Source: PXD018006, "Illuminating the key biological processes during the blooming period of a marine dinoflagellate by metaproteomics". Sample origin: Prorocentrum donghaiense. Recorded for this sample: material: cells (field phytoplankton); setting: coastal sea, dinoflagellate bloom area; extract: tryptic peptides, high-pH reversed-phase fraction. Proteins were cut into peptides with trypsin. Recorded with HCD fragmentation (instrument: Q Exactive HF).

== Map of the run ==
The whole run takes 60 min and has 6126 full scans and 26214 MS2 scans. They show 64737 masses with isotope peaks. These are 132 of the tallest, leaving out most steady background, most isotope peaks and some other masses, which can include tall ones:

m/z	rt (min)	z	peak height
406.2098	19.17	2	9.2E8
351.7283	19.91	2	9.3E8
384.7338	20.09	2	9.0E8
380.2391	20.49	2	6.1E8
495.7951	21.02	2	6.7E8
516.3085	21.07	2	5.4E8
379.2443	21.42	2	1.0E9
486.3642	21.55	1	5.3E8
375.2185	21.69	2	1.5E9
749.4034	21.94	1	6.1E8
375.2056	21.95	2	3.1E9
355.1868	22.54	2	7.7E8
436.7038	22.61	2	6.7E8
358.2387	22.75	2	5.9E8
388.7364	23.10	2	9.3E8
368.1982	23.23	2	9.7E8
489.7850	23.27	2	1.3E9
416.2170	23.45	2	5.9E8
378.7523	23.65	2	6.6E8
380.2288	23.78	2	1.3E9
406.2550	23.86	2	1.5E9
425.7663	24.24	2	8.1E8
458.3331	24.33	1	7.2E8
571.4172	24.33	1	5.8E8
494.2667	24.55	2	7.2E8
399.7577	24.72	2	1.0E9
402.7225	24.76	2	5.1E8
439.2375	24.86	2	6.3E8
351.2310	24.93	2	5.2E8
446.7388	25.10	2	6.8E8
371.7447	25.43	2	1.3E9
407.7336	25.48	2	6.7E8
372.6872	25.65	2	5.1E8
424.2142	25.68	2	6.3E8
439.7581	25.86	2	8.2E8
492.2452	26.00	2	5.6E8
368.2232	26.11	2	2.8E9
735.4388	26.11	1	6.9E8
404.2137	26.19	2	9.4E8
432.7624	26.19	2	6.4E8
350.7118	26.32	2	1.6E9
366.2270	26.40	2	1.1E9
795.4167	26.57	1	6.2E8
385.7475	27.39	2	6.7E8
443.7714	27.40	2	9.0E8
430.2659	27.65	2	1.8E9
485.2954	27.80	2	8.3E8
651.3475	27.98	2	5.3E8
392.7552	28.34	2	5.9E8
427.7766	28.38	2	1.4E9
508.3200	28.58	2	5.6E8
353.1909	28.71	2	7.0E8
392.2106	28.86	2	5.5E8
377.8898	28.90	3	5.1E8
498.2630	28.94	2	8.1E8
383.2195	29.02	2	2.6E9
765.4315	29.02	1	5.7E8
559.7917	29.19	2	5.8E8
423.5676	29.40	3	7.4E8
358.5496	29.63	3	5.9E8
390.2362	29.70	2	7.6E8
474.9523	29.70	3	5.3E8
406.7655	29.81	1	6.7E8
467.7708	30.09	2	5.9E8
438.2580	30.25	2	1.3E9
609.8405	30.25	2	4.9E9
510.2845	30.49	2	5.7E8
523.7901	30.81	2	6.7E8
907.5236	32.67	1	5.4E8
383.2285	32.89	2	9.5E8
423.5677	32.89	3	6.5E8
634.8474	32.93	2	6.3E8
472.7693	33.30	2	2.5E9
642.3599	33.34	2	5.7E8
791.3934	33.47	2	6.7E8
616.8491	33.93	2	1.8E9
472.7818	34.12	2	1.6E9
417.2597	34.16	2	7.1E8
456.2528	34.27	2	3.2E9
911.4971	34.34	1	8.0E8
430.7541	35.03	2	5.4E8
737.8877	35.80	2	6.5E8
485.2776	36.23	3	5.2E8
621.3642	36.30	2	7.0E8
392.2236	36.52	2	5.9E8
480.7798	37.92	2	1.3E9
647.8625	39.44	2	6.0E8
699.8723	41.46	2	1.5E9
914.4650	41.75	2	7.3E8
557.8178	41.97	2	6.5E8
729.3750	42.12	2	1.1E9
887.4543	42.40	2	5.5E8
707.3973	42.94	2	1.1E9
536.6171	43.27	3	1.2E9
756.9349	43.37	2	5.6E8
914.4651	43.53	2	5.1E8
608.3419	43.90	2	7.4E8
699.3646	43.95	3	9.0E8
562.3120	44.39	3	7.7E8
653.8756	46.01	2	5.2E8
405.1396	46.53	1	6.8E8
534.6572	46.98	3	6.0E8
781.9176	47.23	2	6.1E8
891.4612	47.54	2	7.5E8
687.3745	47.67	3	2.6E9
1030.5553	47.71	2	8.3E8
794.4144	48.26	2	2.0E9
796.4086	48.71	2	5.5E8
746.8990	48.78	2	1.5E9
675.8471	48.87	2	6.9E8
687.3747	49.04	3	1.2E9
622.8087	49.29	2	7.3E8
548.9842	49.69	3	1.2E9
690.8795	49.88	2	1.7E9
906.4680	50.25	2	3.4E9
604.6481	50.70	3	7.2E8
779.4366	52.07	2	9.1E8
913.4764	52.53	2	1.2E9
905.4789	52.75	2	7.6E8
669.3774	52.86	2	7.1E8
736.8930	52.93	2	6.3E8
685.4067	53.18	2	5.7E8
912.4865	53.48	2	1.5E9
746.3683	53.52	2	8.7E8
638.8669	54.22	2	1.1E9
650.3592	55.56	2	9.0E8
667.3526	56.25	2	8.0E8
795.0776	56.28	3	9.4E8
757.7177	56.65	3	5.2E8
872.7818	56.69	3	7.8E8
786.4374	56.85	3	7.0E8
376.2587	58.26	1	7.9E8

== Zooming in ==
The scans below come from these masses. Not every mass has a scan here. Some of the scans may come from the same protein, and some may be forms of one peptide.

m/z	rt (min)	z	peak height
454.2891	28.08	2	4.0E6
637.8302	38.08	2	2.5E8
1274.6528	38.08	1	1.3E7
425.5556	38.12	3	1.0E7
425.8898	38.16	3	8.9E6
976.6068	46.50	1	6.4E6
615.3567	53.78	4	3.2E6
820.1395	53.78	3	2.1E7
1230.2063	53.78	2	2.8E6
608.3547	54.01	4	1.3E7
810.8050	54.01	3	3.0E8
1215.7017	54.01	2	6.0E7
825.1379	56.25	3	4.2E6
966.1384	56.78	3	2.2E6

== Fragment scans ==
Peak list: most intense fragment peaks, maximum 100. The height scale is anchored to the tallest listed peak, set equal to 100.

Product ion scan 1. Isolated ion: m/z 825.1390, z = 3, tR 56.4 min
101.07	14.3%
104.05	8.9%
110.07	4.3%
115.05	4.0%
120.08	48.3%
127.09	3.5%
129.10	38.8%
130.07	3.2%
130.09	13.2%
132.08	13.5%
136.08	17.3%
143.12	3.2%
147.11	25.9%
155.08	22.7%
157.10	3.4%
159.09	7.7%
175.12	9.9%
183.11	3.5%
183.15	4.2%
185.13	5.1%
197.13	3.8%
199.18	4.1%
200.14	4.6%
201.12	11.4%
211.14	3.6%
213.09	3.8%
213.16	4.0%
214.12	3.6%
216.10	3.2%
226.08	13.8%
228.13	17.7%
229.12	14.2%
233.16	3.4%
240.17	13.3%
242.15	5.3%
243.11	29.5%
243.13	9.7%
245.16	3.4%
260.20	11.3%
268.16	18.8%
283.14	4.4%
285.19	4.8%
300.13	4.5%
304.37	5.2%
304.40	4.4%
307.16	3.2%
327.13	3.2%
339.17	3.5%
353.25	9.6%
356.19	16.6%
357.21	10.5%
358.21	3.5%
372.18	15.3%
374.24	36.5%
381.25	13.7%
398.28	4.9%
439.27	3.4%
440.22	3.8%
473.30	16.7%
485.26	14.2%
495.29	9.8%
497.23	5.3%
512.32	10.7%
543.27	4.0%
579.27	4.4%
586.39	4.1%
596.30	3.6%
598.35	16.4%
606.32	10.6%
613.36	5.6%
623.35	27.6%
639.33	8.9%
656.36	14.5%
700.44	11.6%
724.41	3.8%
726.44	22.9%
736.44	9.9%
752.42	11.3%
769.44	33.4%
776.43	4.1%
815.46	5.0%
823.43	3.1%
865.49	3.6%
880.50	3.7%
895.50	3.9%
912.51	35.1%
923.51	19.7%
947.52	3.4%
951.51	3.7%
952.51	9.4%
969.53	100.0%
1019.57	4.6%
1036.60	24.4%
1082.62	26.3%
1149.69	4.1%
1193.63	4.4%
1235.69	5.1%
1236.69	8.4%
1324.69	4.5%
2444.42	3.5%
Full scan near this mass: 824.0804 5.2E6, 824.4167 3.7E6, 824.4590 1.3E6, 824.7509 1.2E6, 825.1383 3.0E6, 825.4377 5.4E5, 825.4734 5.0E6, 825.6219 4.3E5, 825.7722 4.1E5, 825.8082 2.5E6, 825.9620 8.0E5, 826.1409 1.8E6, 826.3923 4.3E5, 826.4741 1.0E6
Assignments: y1 147.11, y2 260.20, y3 374.24, y4 473.30, y5 586.39, y6 700.44, y7 815.46, y8 912.51, y9 969.53, y10 1082.62, b2 285.19, b4 543.27, b5 656.36, b6 769.44, b8 923.51, b9 1036.60, b10 1149.69, y1-H2O 129.10, y1-NH3 130.09, y3-NH3 357.21, y8-NH3 895.50, y9-H2O 951.51, y9-NH3 952.51, y11-NH3 1193.63, b2-NH3 268.16, b5-NH3 639.33, b6-NH3 752.42, b9-NH3 1019.57, PG-CO internal 127.09, PG internal 155.08, LP-CO internal 183.15, IN-CO internal 200.14, LP internal 211.14, PD internal 213.09, LV internal 213.16, VN internal 214.12, IN internal 228.13, QL internal 242.15, NQ internal 243.11, LE internal 243.13, PDN internal 327.13, INQ internal 356.19, LEE internal 372.18, LLPG internal 381.25, LEEL internal 485.26, PGIIN internal 495.29, PGIINQ internal 623.35, imm Q 101.07
Rank 1: K(carb)LEELLPGIINQLGPDNLVNLK
Confidence: fairly confident, 85%
Not ruled out: (carb)-KLEELLPGIINQLGPDNLVNLK (doubtful, 5%)
The doubt is over which residue is modified.
Source protein: Nascent polypeptide-associated complex subunit beta (PCOR1329_LOCUS74879, A0ABN9XA52, Prorocentrum cordatum)

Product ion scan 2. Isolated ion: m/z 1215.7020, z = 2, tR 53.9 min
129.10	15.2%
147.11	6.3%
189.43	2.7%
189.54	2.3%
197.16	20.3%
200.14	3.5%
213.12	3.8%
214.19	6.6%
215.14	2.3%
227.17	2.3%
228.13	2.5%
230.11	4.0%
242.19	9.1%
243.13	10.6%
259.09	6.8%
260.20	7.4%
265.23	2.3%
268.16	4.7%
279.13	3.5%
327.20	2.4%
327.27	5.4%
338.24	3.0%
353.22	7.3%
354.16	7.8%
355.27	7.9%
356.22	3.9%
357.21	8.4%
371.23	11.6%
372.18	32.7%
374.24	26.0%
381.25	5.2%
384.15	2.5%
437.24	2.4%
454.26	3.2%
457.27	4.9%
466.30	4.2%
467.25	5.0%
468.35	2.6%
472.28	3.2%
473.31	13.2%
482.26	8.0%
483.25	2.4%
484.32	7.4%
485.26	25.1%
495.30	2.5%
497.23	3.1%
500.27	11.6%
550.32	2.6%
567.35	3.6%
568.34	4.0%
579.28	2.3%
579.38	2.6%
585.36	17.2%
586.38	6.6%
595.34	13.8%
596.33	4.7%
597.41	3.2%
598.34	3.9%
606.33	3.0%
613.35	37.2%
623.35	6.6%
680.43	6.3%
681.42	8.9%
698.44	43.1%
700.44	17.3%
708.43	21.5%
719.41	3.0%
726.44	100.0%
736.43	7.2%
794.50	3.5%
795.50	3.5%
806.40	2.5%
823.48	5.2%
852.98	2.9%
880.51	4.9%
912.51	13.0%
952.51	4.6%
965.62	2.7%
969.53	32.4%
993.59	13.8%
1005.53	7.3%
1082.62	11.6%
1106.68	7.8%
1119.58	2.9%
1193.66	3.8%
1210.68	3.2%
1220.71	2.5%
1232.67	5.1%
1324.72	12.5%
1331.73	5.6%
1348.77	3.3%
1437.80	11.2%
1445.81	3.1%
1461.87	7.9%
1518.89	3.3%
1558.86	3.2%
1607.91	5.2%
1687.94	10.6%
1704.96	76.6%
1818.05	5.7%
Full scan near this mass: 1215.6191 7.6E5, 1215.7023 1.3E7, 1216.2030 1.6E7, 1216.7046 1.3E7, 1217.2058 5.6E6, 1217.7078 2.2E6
Against scan 1, this peptide measures about 43.01 Da lighter. Recurring here: scan 1's y1, y2, y3, y4, y6, y8, y9 and y10. Shifted by that mass: that scan's b2 to 242.19, b4 to 500.27, b5 to 613.35, b6 to 726.44, b8 to 880.51.
Assignments: y1 147.11, y2 260.20, y3 374.24, y4 473.31, y6 700.44, y8 912.51, y9 969.53, y10 1082.62, y11 1210.68, y12 1324.72, y13 1437.80, y13²⁺ 719.41, y15 1607.91, y16 1704.96, y16²⁺ 852.98, y17 1818.05, b2 242.19, b3 371.23, b4 500.27, b5 613.35, b6 726.44, b8 880.51, b9 993.59, b10 1106.68, b12 1348.77, b13 1461.87, b14 1518.89, y1-H2O 129.10, y3-NH3 357.21, y9-NH3 952.51, y11-NH3 1193.66, y16-NH3 1687.94, b3-H2O 353.22, b4-H2O 482.26, b5-H2O 595.34, b5-NH3 596.33, b6-H2O 708.43, a2 214.19, a4 472.28, a5 585.36, a6 698.44, IN-CO internal 200.14, LE-CO internal 215.14, LL internal 227.17, IN internal 228.13, LE internal 243.13, EE internal 259.09, LPG internal 268.16, NLV internal 327.20, LEE-H2O internal 354.16, ELL internal 356.22, LEE internal 372.18, LLPG internal 381.25, GPDN internal 384.15, LEEL internal 485.26, PGIINQ internal 623.35
Rank 1: KLEELLPGIINQLGPDNLVNLK
Confidence: confident, 99%
Not ruled out: none
Source protein: Nascent polypeptide-associated complex subunit beta (PCOR1329_LOCUS74879, A0ABN9XA52, Prorocentrum cordatum)

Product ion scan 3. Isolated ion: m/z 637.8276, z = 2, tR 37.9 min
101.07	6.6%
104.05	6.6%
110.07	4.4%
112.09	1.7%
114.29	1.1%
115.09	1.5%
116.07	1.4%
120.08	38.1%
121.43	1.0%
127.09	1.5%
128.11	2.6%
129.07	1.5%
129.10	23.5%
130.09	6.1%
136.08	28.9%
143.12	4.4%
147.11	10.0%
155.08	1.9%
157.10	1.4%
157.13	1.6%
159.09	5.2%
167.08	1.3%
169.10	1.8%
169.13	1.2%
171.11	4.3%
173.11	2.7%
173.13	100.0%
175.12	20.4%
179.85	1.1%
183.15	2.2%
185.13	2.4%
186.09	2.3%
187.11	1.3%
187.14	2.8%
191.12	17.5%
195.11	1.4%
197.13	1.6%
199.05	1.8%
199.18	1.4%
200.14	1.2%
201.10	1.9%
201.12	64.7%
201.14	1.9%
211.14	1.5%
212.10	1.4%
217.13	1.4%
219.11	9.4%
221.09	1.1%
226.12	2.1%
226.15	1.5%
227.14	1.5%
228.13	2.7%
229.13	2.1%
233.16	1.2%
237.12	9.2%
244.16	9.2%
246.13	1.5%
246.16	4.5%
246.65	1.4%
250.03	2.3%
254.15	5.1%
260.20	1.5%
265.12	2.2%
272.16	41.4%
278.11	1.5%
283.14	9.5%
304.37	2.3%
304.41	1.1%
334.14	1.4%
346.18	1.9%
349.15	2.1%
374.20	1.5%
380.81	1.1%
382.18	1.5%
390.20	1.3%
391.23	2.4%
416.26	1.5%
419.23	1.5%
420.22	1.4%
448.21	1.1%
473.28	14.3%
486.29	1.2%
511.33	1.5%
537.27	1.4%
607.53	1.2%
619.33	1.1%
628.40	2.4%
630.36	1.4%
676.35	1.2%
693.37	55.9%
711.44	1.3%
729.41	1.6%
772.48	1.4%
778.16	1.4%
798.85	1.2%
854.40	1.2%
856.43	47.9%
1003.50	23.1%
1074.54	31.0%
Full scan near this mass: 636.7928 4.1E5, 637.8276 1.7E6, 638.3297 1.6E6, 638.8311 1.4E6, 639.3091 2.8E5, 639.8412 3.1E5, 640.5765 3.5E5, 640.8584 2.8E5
Assignments: y1 175.12, y2 246.16, y4 416.26, y5 473.28, y7 693.37, y8 856.43, y9 1003.50, y10 1074.54, b2 201.12, b3 272.16, b4 419.23, y2-NH3 229.13, b3-H2O 254.15, a2 173.13, a3 244.16, a4 391.23, GA-CO internal 101.07, GA internal 129.07, AV-CO internal 143.12, IA-CO internal 157.13, AV internal 171.11, IA internal 185.13, AF-CO internal 191.12, AF internal 219.11, YG internal 221.09, GAV internal 228.13, GYG internal 278.11, GYGA internal 349.15, AFY internal 382.18, imm R-NH3 112.09, imm F 120.08, imm Y 136.08
Rank 1: SIAFYGYGAVAR
Confidence: confident, 99%
Not ruled out: none
Source protein: Phosphoglycerate dehydrogenase (PCOR1329_LOCUS46319, A0ABN9UAK7, Prorocentrum cordatum)

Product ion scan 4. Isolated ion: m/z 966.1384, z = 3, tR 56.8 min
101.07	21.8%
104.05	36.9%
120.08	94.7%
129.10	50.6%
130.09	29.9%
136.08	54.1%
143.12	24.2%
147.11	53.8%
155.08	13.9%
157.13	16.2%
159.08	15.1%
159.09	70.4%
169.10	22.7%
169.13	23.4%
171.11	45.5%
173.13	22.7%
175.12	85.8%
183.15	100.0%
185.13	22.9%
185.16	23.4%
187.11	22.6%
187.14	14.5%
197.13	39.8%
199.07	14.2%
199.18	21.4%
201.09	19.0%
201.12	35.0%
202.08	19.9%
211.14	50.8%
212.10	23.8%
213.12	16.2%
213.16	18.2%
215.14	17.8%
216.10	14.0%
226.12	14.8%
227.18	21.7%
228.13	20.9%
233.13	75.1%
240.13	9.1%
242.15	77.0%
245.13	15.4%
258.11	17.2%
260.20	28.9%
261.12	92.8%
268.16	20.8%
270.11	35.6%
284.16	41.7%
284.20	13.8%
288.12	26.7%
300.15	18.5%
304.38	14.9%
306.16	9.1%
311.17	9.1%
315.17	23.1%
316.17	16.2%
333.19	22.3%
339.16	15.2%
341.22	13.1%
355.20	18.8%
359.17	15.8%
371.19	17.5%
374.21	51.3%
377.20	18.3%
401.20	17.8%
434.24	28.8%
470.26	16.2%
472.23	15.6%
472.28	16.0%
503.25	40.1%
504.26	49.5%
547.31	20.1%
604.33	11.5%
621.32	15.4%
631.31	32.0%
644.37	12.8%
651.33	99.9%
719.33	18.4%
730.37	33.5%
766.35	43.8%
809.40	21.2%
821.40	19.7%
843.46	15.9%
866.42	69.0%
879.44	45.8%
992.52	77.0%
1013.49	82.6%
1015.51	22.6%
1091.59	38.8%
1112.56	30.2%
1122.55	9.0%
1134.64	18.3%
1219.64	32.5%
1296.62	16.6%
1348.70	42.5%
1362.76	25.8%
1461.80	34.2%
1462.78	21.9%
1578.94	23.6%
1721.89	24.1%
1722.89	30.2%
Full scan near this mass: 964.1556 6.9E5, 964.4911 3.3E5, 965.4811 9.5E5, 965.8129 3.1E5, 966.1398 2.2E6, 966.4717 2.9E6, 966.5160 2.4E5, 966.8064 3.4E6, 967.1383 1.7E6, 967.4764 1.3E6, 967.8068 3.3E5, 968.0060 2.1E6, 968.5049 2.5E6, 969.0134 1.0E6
Assignments: y1 175.12, y3 333.19, y4 434.24, y7 809.40, y8 866.42, y9 1013.49, y10 1112.56, b2 201.12, b7 719.33, b3-H2O 284.16, b4-H2O 355.20, a2 173.13, AVA internal 242.15, AN(deam)A internal 258.11, VAE internal 300.15, AVAE internal 371.19, imm Q 101.07, imm M 104.05, imm F 120.08
Rank 1: SITAMNTPGQNAN(deam)AVAELVFGMMLTSAR
Confidence: tentative, 40%
Not ruled out: SITAMNTPGQN(deam)ANAVAELVFGMMLTSAR (doubtful, 35%); SITAMNTPGQ(deam)NANAVAELVFGMMLTSAR (doubtful, 5%); SITAMNTPGQNANAVAELVFGMMLTSAR via the M+1 peak (doubtful, 5%); none of these (doubtful, 15%)
The 1 Da shift has two readings: isotope or deamidation.
Source protein: Phosphoglycerate dehydrogenase (PCOR1329_LOCUS46319, A0ABN9UAK7, Prorocentrum cordatum)

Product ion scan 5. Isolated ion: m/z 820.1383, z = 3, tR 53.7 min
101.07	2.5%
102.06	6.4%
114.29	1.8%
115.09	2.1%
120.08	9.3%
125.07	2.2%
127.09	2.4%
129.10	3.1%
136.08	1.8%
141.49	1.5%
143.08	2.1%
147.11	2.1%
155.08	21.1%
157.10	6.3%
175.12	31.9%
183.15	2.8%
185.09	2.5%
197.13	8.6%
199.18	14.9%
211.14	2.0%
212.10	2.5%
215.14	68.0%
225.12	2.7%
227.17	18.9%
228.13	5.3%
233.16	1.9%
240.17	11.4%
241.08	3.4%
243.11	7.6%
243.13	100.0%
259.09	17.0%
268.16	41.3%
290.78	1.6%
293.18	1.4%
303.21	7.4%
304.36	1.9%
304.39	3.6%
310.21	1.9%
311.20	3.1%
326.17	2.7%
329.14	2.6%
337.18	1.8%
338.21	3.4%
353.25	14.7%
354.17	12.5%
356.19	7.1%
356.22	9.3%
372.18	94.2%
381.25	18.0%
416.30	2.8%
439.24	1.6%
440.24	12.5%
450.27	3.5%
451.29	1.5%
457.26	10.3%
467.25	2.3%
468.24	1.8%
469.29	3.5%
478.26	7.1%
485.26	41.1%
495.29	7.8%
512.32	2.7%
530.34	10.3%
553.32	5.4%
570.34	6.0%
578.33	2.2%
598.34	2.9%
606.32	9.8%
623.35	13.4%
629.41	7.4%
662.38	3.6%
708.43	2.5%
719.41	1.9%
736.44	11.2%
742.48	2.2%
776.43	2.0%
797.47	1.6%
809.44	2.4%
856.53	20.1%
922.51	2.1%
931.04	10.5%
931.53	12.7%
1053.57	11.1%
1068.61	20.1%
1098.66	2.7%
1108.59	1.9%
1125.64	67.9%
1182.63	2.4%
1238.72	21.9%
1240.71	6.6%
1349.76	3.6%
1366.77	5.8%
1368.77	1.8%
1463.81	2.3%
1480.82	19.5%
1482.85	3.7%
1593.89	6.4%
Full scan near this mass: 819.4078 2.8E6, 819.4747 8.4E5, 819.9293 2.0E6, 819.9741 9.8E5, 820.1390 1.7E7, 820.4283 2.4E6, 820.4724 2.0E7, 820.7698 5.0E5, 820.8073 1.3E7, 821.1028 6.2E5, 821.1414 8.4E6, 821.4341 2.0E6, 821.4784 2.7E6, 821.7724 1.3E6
Assignments: y1 175.12, y2 303.21, y3 416.30, y4 530.34, y5 629.41, y6 742.48, y7 856.53, y9 1068.61, y10 1125.64, y11 1238.72, y12 1366.77, y13 1480.82, y14 1593.89, y14²⁺ 797.47, y17²⁺ 931.04, b2 243.13, b3 372.18, b4 485.26, b5 598.34, y10-NH3 1108.59, y12-NH3 1349.76, y13-NH3 1463.81, y17-NH3²⁺ 922.51, b2-H2O 225.12, b3-H2O 354.17, b4-H2O 467.25, a2 215.14, a4 457.26, PG-CO internal 127.09, PG internal 155.08, LP-CO internal 183.15, LL-CO internal 199.18, LP internal 211.14, LL internal 227.17, EE-H2O internal 241.08, NQ internal 243.11, EE internal 259.09, LPG internal 268.16, ELL-H2O internal 338.21, ELL internal 356.22, LLPG internal 381.25, PGIIN internal 495.29, PGIINQ internal 623.35, imm Q 101.07, imm E 102.06
Rank 1: LEELLPGIINQLGPDNLVNLKR
Confidence: confident, 99%
Not ruled out: none
Source protein: Nascent polypeptide-associated complex subunit beta (PCOR1329_LOCUS74879, A0ABN9XA52, Prorocentrum cordatum)

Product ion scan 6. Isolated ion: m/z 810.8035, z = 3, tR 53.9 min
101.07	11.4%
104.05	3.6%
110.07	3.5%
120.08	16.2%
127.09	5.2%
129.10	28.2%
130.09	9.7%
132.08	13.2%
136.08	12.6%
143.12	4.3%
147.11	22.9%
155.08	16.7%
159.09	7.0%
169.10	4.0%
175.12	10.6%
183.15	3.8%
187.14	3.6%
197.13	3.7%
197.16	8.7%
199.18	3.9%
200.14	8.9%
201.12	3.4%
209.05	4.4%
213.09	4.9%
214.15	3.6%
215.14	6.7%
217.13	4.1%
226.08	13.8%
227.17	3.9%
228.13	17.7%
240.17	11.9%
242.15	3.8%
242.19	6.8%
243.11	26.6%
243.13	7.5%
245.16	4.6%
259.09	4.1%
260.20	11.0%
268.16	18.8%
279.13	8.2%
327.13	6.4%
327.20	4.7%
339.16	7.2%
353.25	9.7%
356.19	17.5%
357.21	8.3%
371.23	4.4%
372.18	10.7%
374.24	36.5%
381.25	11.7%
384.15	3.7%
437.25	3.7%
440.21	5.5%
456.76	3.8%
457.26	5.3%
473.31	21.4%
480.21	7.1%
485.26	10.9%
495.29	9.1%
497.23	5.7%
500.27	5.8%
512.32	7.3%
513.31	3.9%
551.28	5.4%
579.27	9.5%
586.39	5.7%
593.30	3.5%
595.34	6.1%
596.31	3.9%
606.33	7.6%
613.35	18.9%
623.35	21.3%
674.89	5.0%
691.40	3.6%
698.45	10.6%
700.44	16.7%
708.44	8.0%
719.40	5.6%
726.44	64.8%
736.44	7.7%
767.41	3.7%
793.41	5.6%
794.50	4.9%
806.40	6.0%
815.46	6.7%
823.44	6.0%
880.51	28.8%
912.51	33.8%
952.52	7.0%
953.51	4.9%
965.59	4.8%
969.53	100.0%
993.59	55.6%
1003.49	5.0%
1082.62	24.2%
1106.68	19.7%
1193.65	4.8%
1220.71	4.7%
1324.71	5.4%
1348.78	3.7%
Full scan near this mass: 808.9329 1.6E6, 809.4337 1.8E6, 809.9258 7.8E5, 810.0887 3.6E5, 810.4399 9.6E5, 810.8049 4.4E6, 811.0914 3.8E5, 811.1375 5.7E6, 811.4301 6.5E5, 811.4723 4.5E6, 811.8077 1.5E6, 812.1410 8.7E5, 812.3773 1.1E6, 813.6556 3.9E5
The same neutral mass as scan 2, at another charge and at about the same time. The peaks in common include that scan's y3, y4, y6, y8, y9, y10, y12 and y13²⁺.
Assignments: y1 147.11, y2 260.20, y3 374.24, y4 473.31, y5 586.39, y6 700.44, y7 815.46, y8 912.51, y8²⁺ 456.76, y9 969.53, y10 1082.62, y12 1324.71, y13²⁺ 719.40, b2 242.19, b3 371.23, b4 500.27, b5 613.35, b6 726.44, b8 880.51, b9 993.59, b10 1106.68, b12 1348.78, b12²⁺ 674.89, y1-H2O 129.10, y1-NH3 130.09, y3-NH3 357.21, y11-NH3 1193.65, b5-H2O 595.34, a6 698.45, PG-CO internal 127.09, PG internal 155.08, LL-CO internal 199.18, IN-CO internal 200.14, PD internal 213.09, QL-CO internal 214.15, LE-CO internal 215.14, LL internal 227.17, IN internal 228.13, QL internal 242.15, NQ internal 243.11, LE internal 243.13, EE internal 259.09, LPG internal 268.16, PDN internal 327.13, NLV internal 327.20, INQ internal 356.19, LEE internal 372.18, LLPG internal 381.25, GPDN internal 384.15, PDNL internal 440.21, LEEL internal 485.26, PGIIN internal 495.29, PGIINQ internal 623.35, imm Q 101.07
Rank 1: KLEELLPGIINQLGPDNLVNLK
Confidence: confident, 99%
Not ruled out: none
Source protein: Nascent polypeptide-associated complex subunit beta (PCOR1329_LOCUS74879, A0ABN9XA52, Prorocentrum cordatum)

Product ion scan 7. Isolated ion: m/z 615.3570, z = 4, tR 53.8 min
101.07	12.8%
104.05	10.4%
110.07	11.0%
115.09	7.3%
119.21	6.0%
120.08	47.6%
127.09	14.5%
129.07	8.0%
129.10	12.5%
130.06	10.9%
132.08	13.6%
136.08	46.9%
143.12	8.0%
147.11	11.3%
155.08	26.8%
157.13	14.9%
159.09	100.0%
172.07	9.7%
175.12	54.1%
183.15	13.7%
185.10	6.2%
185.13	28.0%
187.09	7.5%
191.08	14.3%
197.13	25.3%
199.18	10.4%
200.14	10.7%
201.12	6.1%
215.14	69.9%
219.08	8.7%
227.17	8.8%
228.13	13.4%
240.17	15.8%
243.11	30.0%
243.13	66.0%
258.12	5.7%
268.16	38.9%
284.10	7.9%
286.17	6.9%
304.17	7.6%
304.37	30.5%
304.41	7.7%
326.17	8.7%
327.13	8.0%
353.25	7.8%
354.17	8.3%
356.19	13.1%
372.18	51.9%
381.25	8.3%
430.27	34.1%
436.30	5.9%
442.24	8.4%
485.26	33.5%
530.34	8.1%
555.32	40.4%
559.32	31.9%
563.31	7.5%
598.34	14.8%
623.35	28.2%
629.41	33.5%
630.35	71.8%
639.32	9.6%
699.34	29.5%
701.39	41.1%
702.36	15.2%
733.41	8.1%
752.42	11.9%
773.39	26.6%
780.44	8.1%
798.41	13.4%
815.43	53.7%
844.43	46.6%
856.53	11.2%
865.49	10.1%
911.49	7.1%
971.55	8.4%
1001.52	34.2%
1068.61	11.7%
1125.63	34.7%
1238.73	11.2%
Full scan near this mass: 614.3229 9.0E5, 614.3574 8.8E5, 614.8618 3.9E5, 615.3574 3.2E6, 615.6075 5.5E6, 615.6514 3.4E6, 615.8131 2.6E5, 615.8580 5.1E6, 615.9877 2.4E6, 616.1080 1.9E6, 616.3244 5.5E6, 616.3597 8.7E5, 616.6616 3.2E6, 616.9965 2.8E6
The same neutral mass as scan 5, at another charge and at about the same time. Shared peaks include that scan's b5, y1, y4, y5, y7, y9, y10 and y11.
Assignments: y1 175.12, y4 530.34, y5 629.41, y7 856.53, y8 971.55, y9 1068.61, y10 1125.63, y10²⁺ 563.31, y11 1238.73, b2 243.13, b3 372.18, b4 485.26, b5 598.34, b7 752.42, b8 865.49, y3-NH3²⁺ 200.14, b3-H2O 354.17, a2 215.14, LPG internal 268.16, PDN internal 327.13, INQ internal 356.19, LLPG internal 381.25, PGIINQ internal 623.35, imm Q 101.07
Rank 1: LEELLPGIINQLGPDNLVNLKR
Confidence: confident, 99%
Not ruled out: none
Source protein: Nascent polypeptide-associated complex subunit beta (PCOR1329_LOCUS74879, A0ABN9XA52, Prorocentrum cordatum)

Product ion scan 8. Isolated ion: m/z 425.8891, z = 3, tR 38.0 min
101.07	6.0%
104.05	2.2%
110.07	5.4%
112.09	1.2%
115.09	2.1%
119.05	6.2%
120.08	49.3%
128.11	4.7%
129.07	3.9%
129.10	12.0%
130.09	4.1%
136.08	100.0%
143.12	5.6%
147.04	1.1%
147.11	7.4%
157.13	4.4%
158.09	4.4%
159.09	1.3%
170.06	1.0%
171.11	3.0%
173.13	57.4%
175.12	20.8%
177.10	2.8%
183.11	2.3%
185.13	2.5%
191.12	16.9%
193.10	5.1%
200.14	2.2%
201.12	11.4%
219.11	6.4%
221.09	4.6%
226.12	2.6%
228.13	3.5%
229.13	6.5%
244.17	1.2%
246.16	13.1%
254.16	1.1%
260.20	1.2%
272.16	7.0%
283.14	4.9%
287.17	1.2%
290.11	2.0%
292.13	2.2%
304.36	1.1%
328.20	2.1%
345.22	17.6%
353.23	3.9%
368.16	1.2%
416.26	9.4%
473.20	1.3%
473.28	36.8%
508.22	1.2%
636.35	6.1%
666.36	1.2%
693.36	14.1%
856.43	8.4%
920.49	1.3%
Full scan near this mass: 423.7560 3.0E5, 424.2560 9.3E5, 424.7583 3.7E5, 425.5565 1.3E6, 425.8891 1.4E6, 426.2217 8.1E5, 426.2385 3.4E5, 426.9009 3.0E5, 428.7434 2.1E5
Assignments: y1 175.12, y2 246.16, y3 345.22, y4 416.26, y5 473.28, y6 636.35, y7 693.36, y8 856.43, b2 201.12, b3 272.16, y1-NH3 158.09, y2-NH3 229.13, y3-NH3 328.20, b2-H2O 183.11, a2 173.13, a3 244.17, GA-CO internal 101.07, GA internal 129.07, AV-CO internal 143.12, IA-CO internal 157.13, AV internal 171.11, IA internal 185.13, AF-CO internal 191.12, YG-CO internal 193.10, AF internal 219.11, YG internal 221.09, GAV internal 228.13, YGA internal 292.13, FYG internal 368.16, imm R-NH3 112.09, imm F 120.08, imm Y 136.08
Rank 1: SIAFYGYGAVAR via the M+1 peak
Confidence: confident, 99%
Not ruled out: none
Source protein: Phosphoglycerate dehydrogenase (PCOR1329_LOCUS46319, A0ABN9UAK7, Prorocentrum cordatum)

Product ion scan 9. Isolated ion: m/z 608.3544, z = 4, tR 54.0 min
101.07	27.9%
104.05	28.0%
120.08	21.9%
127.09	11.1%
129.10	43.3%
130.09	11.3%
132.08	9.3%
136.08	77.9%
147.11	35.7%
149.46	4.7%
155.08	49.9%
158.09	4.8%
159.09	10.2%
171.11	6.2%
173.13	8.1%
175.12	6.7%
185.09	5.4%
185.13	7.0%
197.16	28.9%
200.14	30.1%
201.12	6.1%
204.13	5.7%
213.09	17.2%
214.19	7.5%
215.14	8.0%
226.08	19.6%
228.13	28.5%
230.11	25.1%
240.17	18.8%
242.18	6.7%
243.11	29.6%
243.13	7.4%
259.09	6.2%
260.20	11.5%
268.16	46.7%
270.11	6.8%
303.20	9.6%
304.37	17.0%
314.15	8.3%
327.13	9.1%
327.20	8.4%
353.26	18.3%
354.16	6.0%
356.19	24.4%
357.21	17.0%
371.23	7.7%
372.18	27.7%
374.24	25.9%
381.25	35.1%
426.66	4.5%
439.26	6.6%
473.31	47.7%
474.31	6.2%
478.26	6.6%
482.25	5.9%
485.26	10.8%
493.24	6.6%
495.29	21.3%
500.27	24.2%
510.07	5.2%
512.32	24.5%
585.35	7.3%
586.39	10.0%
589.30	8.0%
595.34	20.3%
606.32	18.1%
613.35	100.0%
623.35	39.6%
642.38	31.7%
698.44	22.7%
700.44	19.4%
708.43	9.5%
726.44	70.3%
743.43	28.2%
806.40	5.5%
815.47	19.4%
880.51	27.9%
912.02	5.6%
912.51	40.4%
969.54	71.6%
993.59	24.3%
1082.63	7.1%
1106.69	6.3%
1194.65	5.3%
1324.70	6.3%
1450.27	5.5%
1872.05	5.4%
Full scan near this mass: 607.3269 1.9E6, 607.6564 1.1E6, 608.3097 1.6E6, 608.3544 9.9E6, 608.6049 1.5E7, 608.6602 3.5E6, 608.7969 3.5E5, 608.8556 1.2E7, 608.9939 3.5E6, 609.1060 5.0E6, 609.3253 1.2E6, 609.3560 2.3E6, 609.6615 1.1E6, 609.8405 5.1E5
Same neutral mass as scan 6, in a different charge state and at about the same time. The peaks in common include scan 6's y4, y5, y6, y7, y8, y9, y10 and y12.
Assignments: y1 147.11, y2 260.20, y3 374.24, y4 473.31, y5 586.39, y6 700.44, y7 815.47, y8 912.51, y9 969.54, y10 1082.63, y12 1324.70, b2 242.18, b3 371.23, b4 500.27, b5 613.35, b6 726.44, b8 880.51, b9 993.59, b10 1106.69, y1-H2O 129.10, y1-NH3 130.09, y3-NH3 357.21, b5-H2O 595.34, b6-H2O 708.43, a2 214.19, a6 698.44, LPG internal 268.16, GPD internal 270.11, PDN internal 327.13, NLV internal 327.20, LEE-H2O internal 354.16, INQ internal 356.19, LEE internal 372.18, LLPG internal 381.25, LEEL internal 485.26, PGIIN internal 495.29, PGIINQ internal 623.35, imm Q 101.07
Rank 1: KLEELLPGIINQLGPDNLVNLK
Confidence: confident, 99%
Not ruled out: none
Source protein: Nascent polypeptide-associated complex subunit beta (PCOR1329_LOCUS74879, A0ABN9XA52, Prorocentrum cordatum)

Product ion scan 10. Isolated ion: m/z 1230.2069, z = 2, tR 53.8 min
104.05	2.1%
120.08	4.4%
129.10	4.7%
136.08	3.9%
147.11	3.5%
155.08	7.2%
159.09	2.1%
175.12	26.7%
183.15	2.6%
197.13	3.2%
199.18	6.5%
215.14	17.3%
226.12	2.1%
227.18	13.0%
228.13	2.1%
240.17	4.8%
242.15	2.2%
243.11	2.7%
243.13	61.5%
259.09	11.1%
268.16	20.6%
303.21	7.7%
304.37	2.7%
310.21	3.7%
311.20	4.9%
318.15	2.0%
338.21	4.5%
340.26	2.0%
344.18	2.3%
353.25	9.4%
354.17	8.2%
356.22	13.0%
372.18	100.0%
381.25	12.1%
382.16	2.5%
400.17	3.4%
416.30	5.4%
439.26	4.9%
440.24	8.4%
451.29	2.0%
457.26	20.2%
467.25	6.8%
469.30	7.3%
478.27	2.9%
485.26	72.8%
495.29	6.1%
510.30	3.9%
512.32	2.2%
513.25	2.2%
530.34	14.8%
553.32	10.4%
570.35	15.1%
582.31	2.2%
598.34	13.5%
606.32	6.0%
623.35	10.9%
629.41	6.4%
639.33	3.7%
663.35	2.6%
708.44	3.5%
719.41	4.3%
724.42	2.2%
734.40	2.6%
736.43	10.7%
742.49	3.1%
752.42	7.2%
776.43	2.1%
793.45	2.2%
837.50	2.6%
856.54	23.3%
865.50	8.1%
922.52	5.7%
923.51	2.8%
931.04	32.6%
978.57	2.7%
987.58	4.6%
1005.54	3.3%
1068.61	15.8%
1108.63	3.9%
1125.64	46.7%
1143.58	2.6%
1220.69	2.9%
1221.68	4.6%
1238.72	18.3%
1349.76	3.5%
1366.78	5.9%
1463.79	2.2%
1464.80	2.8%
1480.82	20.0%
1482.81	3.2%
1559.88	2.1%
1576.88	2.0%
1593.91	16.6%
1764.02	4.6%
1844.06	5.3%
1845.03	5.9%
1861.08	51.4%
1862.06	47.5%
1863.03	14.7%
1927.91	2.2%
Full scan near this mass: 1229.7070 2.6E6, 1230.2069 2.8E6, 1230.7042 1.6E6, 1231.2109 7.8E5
Assignments: y1 175.12, y2 303.21, y3 416.30, y4 530.34, y5 629.41, y6 742.49, y7 856.54, y9 1068.61, y10 1125.64, y11 1238.72, y12 1366.78, y13 1480.82, y14 1593.91, y16 1764.02, y17 1861.08, y17²⁺ 931.04, y18²⁺ 987.58, b2 243.13, b3 372.18, b4 485.26, b5 598.34, b7 752.42, b8 865.50, b11 1220.69, y11-NH3 1221.68, y12-NH3 1349.76, y13-NH3 1463.79, y14-NH3 1576.88, y17-NH3²⁺ 922.52, b3-H2O 354.17, b4-H2O 467.25, b7-H2O 734.40, a2 215.14, a3 344.18, a4 457.26, a5 570.35, a7 724.42, PG internal 155.08, LL-CO internal 199.18, LL internal 227.18, IN internal 228.13, QL internal 242.15, NQ internal 243.11, EE internal 259.09, LPG internal 268.16, LLPG internal 381.25, PGIIN internal 495.29, PGIINQ internal 623.35, y13-NH3 M+1 1464.80
Rank 1: LEELLPGIINQLGPDNLVNLKR via the M+1 peak
Confidence: confident, 99%
Not ruled out: none
Source protein: Nascent polypeptide-associated complex subunit beta (PCOR1329_LOCUS74879, A0ABN9XA52, Prorocentrum cordatum)

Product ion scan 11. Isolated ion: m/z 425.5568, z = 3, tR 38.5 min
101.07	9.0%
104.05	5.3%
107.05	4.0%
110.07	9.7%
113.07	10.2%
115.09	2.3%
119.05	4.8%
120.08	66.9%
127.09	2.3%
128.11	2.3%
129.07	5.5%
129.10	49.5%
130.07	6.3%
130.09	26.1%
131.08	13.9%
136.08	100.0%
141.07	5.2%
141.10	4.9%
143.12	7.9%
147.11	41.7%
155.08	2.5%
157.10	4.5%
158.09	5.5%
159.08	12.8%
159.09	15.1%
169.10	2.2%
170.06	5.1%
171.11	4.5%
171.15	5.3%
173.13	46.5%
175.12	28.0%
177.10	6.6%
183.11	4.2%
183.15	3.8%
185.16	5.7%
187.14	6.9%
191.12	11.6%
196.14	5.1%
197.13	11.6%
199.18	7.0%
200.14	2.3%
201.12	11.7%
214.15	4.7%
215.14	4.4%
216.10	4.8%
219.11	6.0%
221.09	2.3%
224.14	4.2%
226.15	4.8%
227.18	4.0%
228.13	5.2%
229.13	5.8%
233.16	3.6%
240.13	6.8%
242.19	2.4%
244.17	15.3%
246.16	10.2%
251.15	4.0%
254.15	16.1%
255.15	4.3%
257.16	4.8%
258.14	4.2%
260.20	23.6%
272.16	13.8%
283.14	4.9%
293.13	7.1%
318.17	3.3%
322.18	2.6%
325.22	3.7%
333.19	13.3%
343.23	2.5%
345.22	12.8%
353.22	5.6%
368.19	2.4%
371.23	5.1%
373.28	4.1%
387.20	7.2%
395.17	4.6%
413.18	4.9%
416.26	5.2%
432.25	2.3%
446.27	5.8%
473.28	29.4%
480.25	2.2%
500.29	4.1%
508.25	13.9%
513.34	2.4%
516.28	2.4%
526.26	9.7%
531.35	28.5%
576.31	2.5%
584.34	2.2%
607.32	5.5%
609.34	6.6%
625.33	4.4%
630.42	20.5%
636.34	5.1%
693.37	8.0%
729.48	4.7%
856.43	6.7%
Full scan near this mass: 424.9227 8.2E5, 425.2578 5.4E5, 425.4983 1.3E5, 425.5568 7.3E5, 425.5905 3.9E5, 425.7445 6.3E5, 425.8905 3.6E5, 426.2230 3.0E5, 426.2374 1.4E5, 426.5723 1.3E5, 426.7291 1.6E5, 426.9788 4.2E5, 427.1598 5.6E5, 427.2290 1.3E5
The same neutral mass as scan 3, at another charge. Recurring here: that scan's b2, b3, y1, y2, y4, y5, y7 and y8.
Assignments: y1 175.12, y2 246.16, y3 345.22, y4 416.26, y5 473.28, y6 636.34, y7 693.37, y8 856.43, b2 201.12, b3 272.16, y1-NH3 158.09, y2-NH3 229.13, b2-H2O 183.11, b3-H2O 254.15, a2 173.13, a3 244.17, GAV internal 228.13, imm F 120.08, imm Y 136.08
Rank 1: SIAFYGYGAVAR
Confidence: confident, 99%
Not ruled out: none
Source protein: Phosphoglycerate dehydrogenase (PCOR1329_LOCUS46319, A0ABN9UAK7, Prorocentrum cordatum)

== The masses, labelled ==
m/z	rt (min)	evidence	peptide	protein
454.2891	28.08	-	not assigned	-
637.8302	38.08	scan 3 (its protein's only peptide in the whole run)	SIAFYGYGAVAR	Phosphoglycerate dehydrogenase (A0ABN9UAK7) (rests on one peptide)
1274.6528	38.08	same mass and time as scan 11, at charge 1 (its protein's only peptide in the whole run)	SIAFYGYGAVAR	Phosphoglycerate dehydrogenase (A0ABN9UAK7) (rests on one peptide)
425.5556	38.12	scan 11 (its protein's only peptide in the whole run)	SIAFYGYGAVAR	Phosphoglycerate dehydrogenase (A0ABN9UAK7) (rests on one peptide)
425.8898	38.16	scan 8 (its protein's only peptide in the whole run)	SIAFYGYGAVAR via the M+1 peak	Phosphoglycerate dehydrogenase (A0ABN9UAK7) (rests on one peptide)
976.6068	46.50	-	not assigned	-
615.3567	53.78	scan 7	LEELLPGIINQLGPDNLVNLKR	Nascent polypeptide-associated complex subunit beta (A0ABN9XA52)
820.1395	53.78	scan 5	LEELLPGIINQLGPDNLVNLKR	Nascent polypeptide-associated complex subunit beta (A0ABN9XA52)
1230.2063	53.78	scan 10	LEELLPGIINQLGPDNLVNLKR via the M+1 peak	Nascent polypeptide-associated complex subunit beta (A0ABN9XA52)
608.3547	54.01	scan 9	KLEELLPGIINQLGPDNLVNLK	Nascent polypeptide-associated complex subunit beta (A0ABN9XA52)
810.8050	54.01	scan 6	KLEELLPGIINQLGPDNLVNLK	Nascent polypeptide-associated complex subunit beta (A0ABN9XA52)
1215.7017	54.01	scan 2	KLEELLPGIINQLGPDNLVNLK	Nascent polypeptide-associated complex subunit beta (A0ABN9XA52)
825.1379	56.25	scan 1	K(carb)LEELLPGIINQLGPDNLVNLK (site uncertain)	Nascent polypeptide-associated complex subunit beta (A0ABN9XA52)
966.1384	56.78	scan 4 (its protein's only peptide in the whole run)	SITAMNTPGQNAN(deam)AVAELVFGMMLTSAR (uncertain)	Phosphoglycerate dehydrogenase (A0ABN9UAK7) (rests on one peptide)

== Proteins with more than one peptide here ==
- Scans 1, 2, 5, 6, 7, 9 and 10: 2 peptides of Nascent polypeptide-associated complex subunit beta (PCOR1329_LOCUS74879, A0ABN9XA52, Prorocentrum cordatum). These scans cover residues 112-134 of its 170 residues.
- Scans 3, 4, 8 and 11: 2 peptides of Phosphoglycerate dehydrogenase (PCOR1329_LOCUS46319, A0ABN9UAK7, Prorocentrum cordatum). These scans cover residues 100-127 and 142-153 of its 317 residues.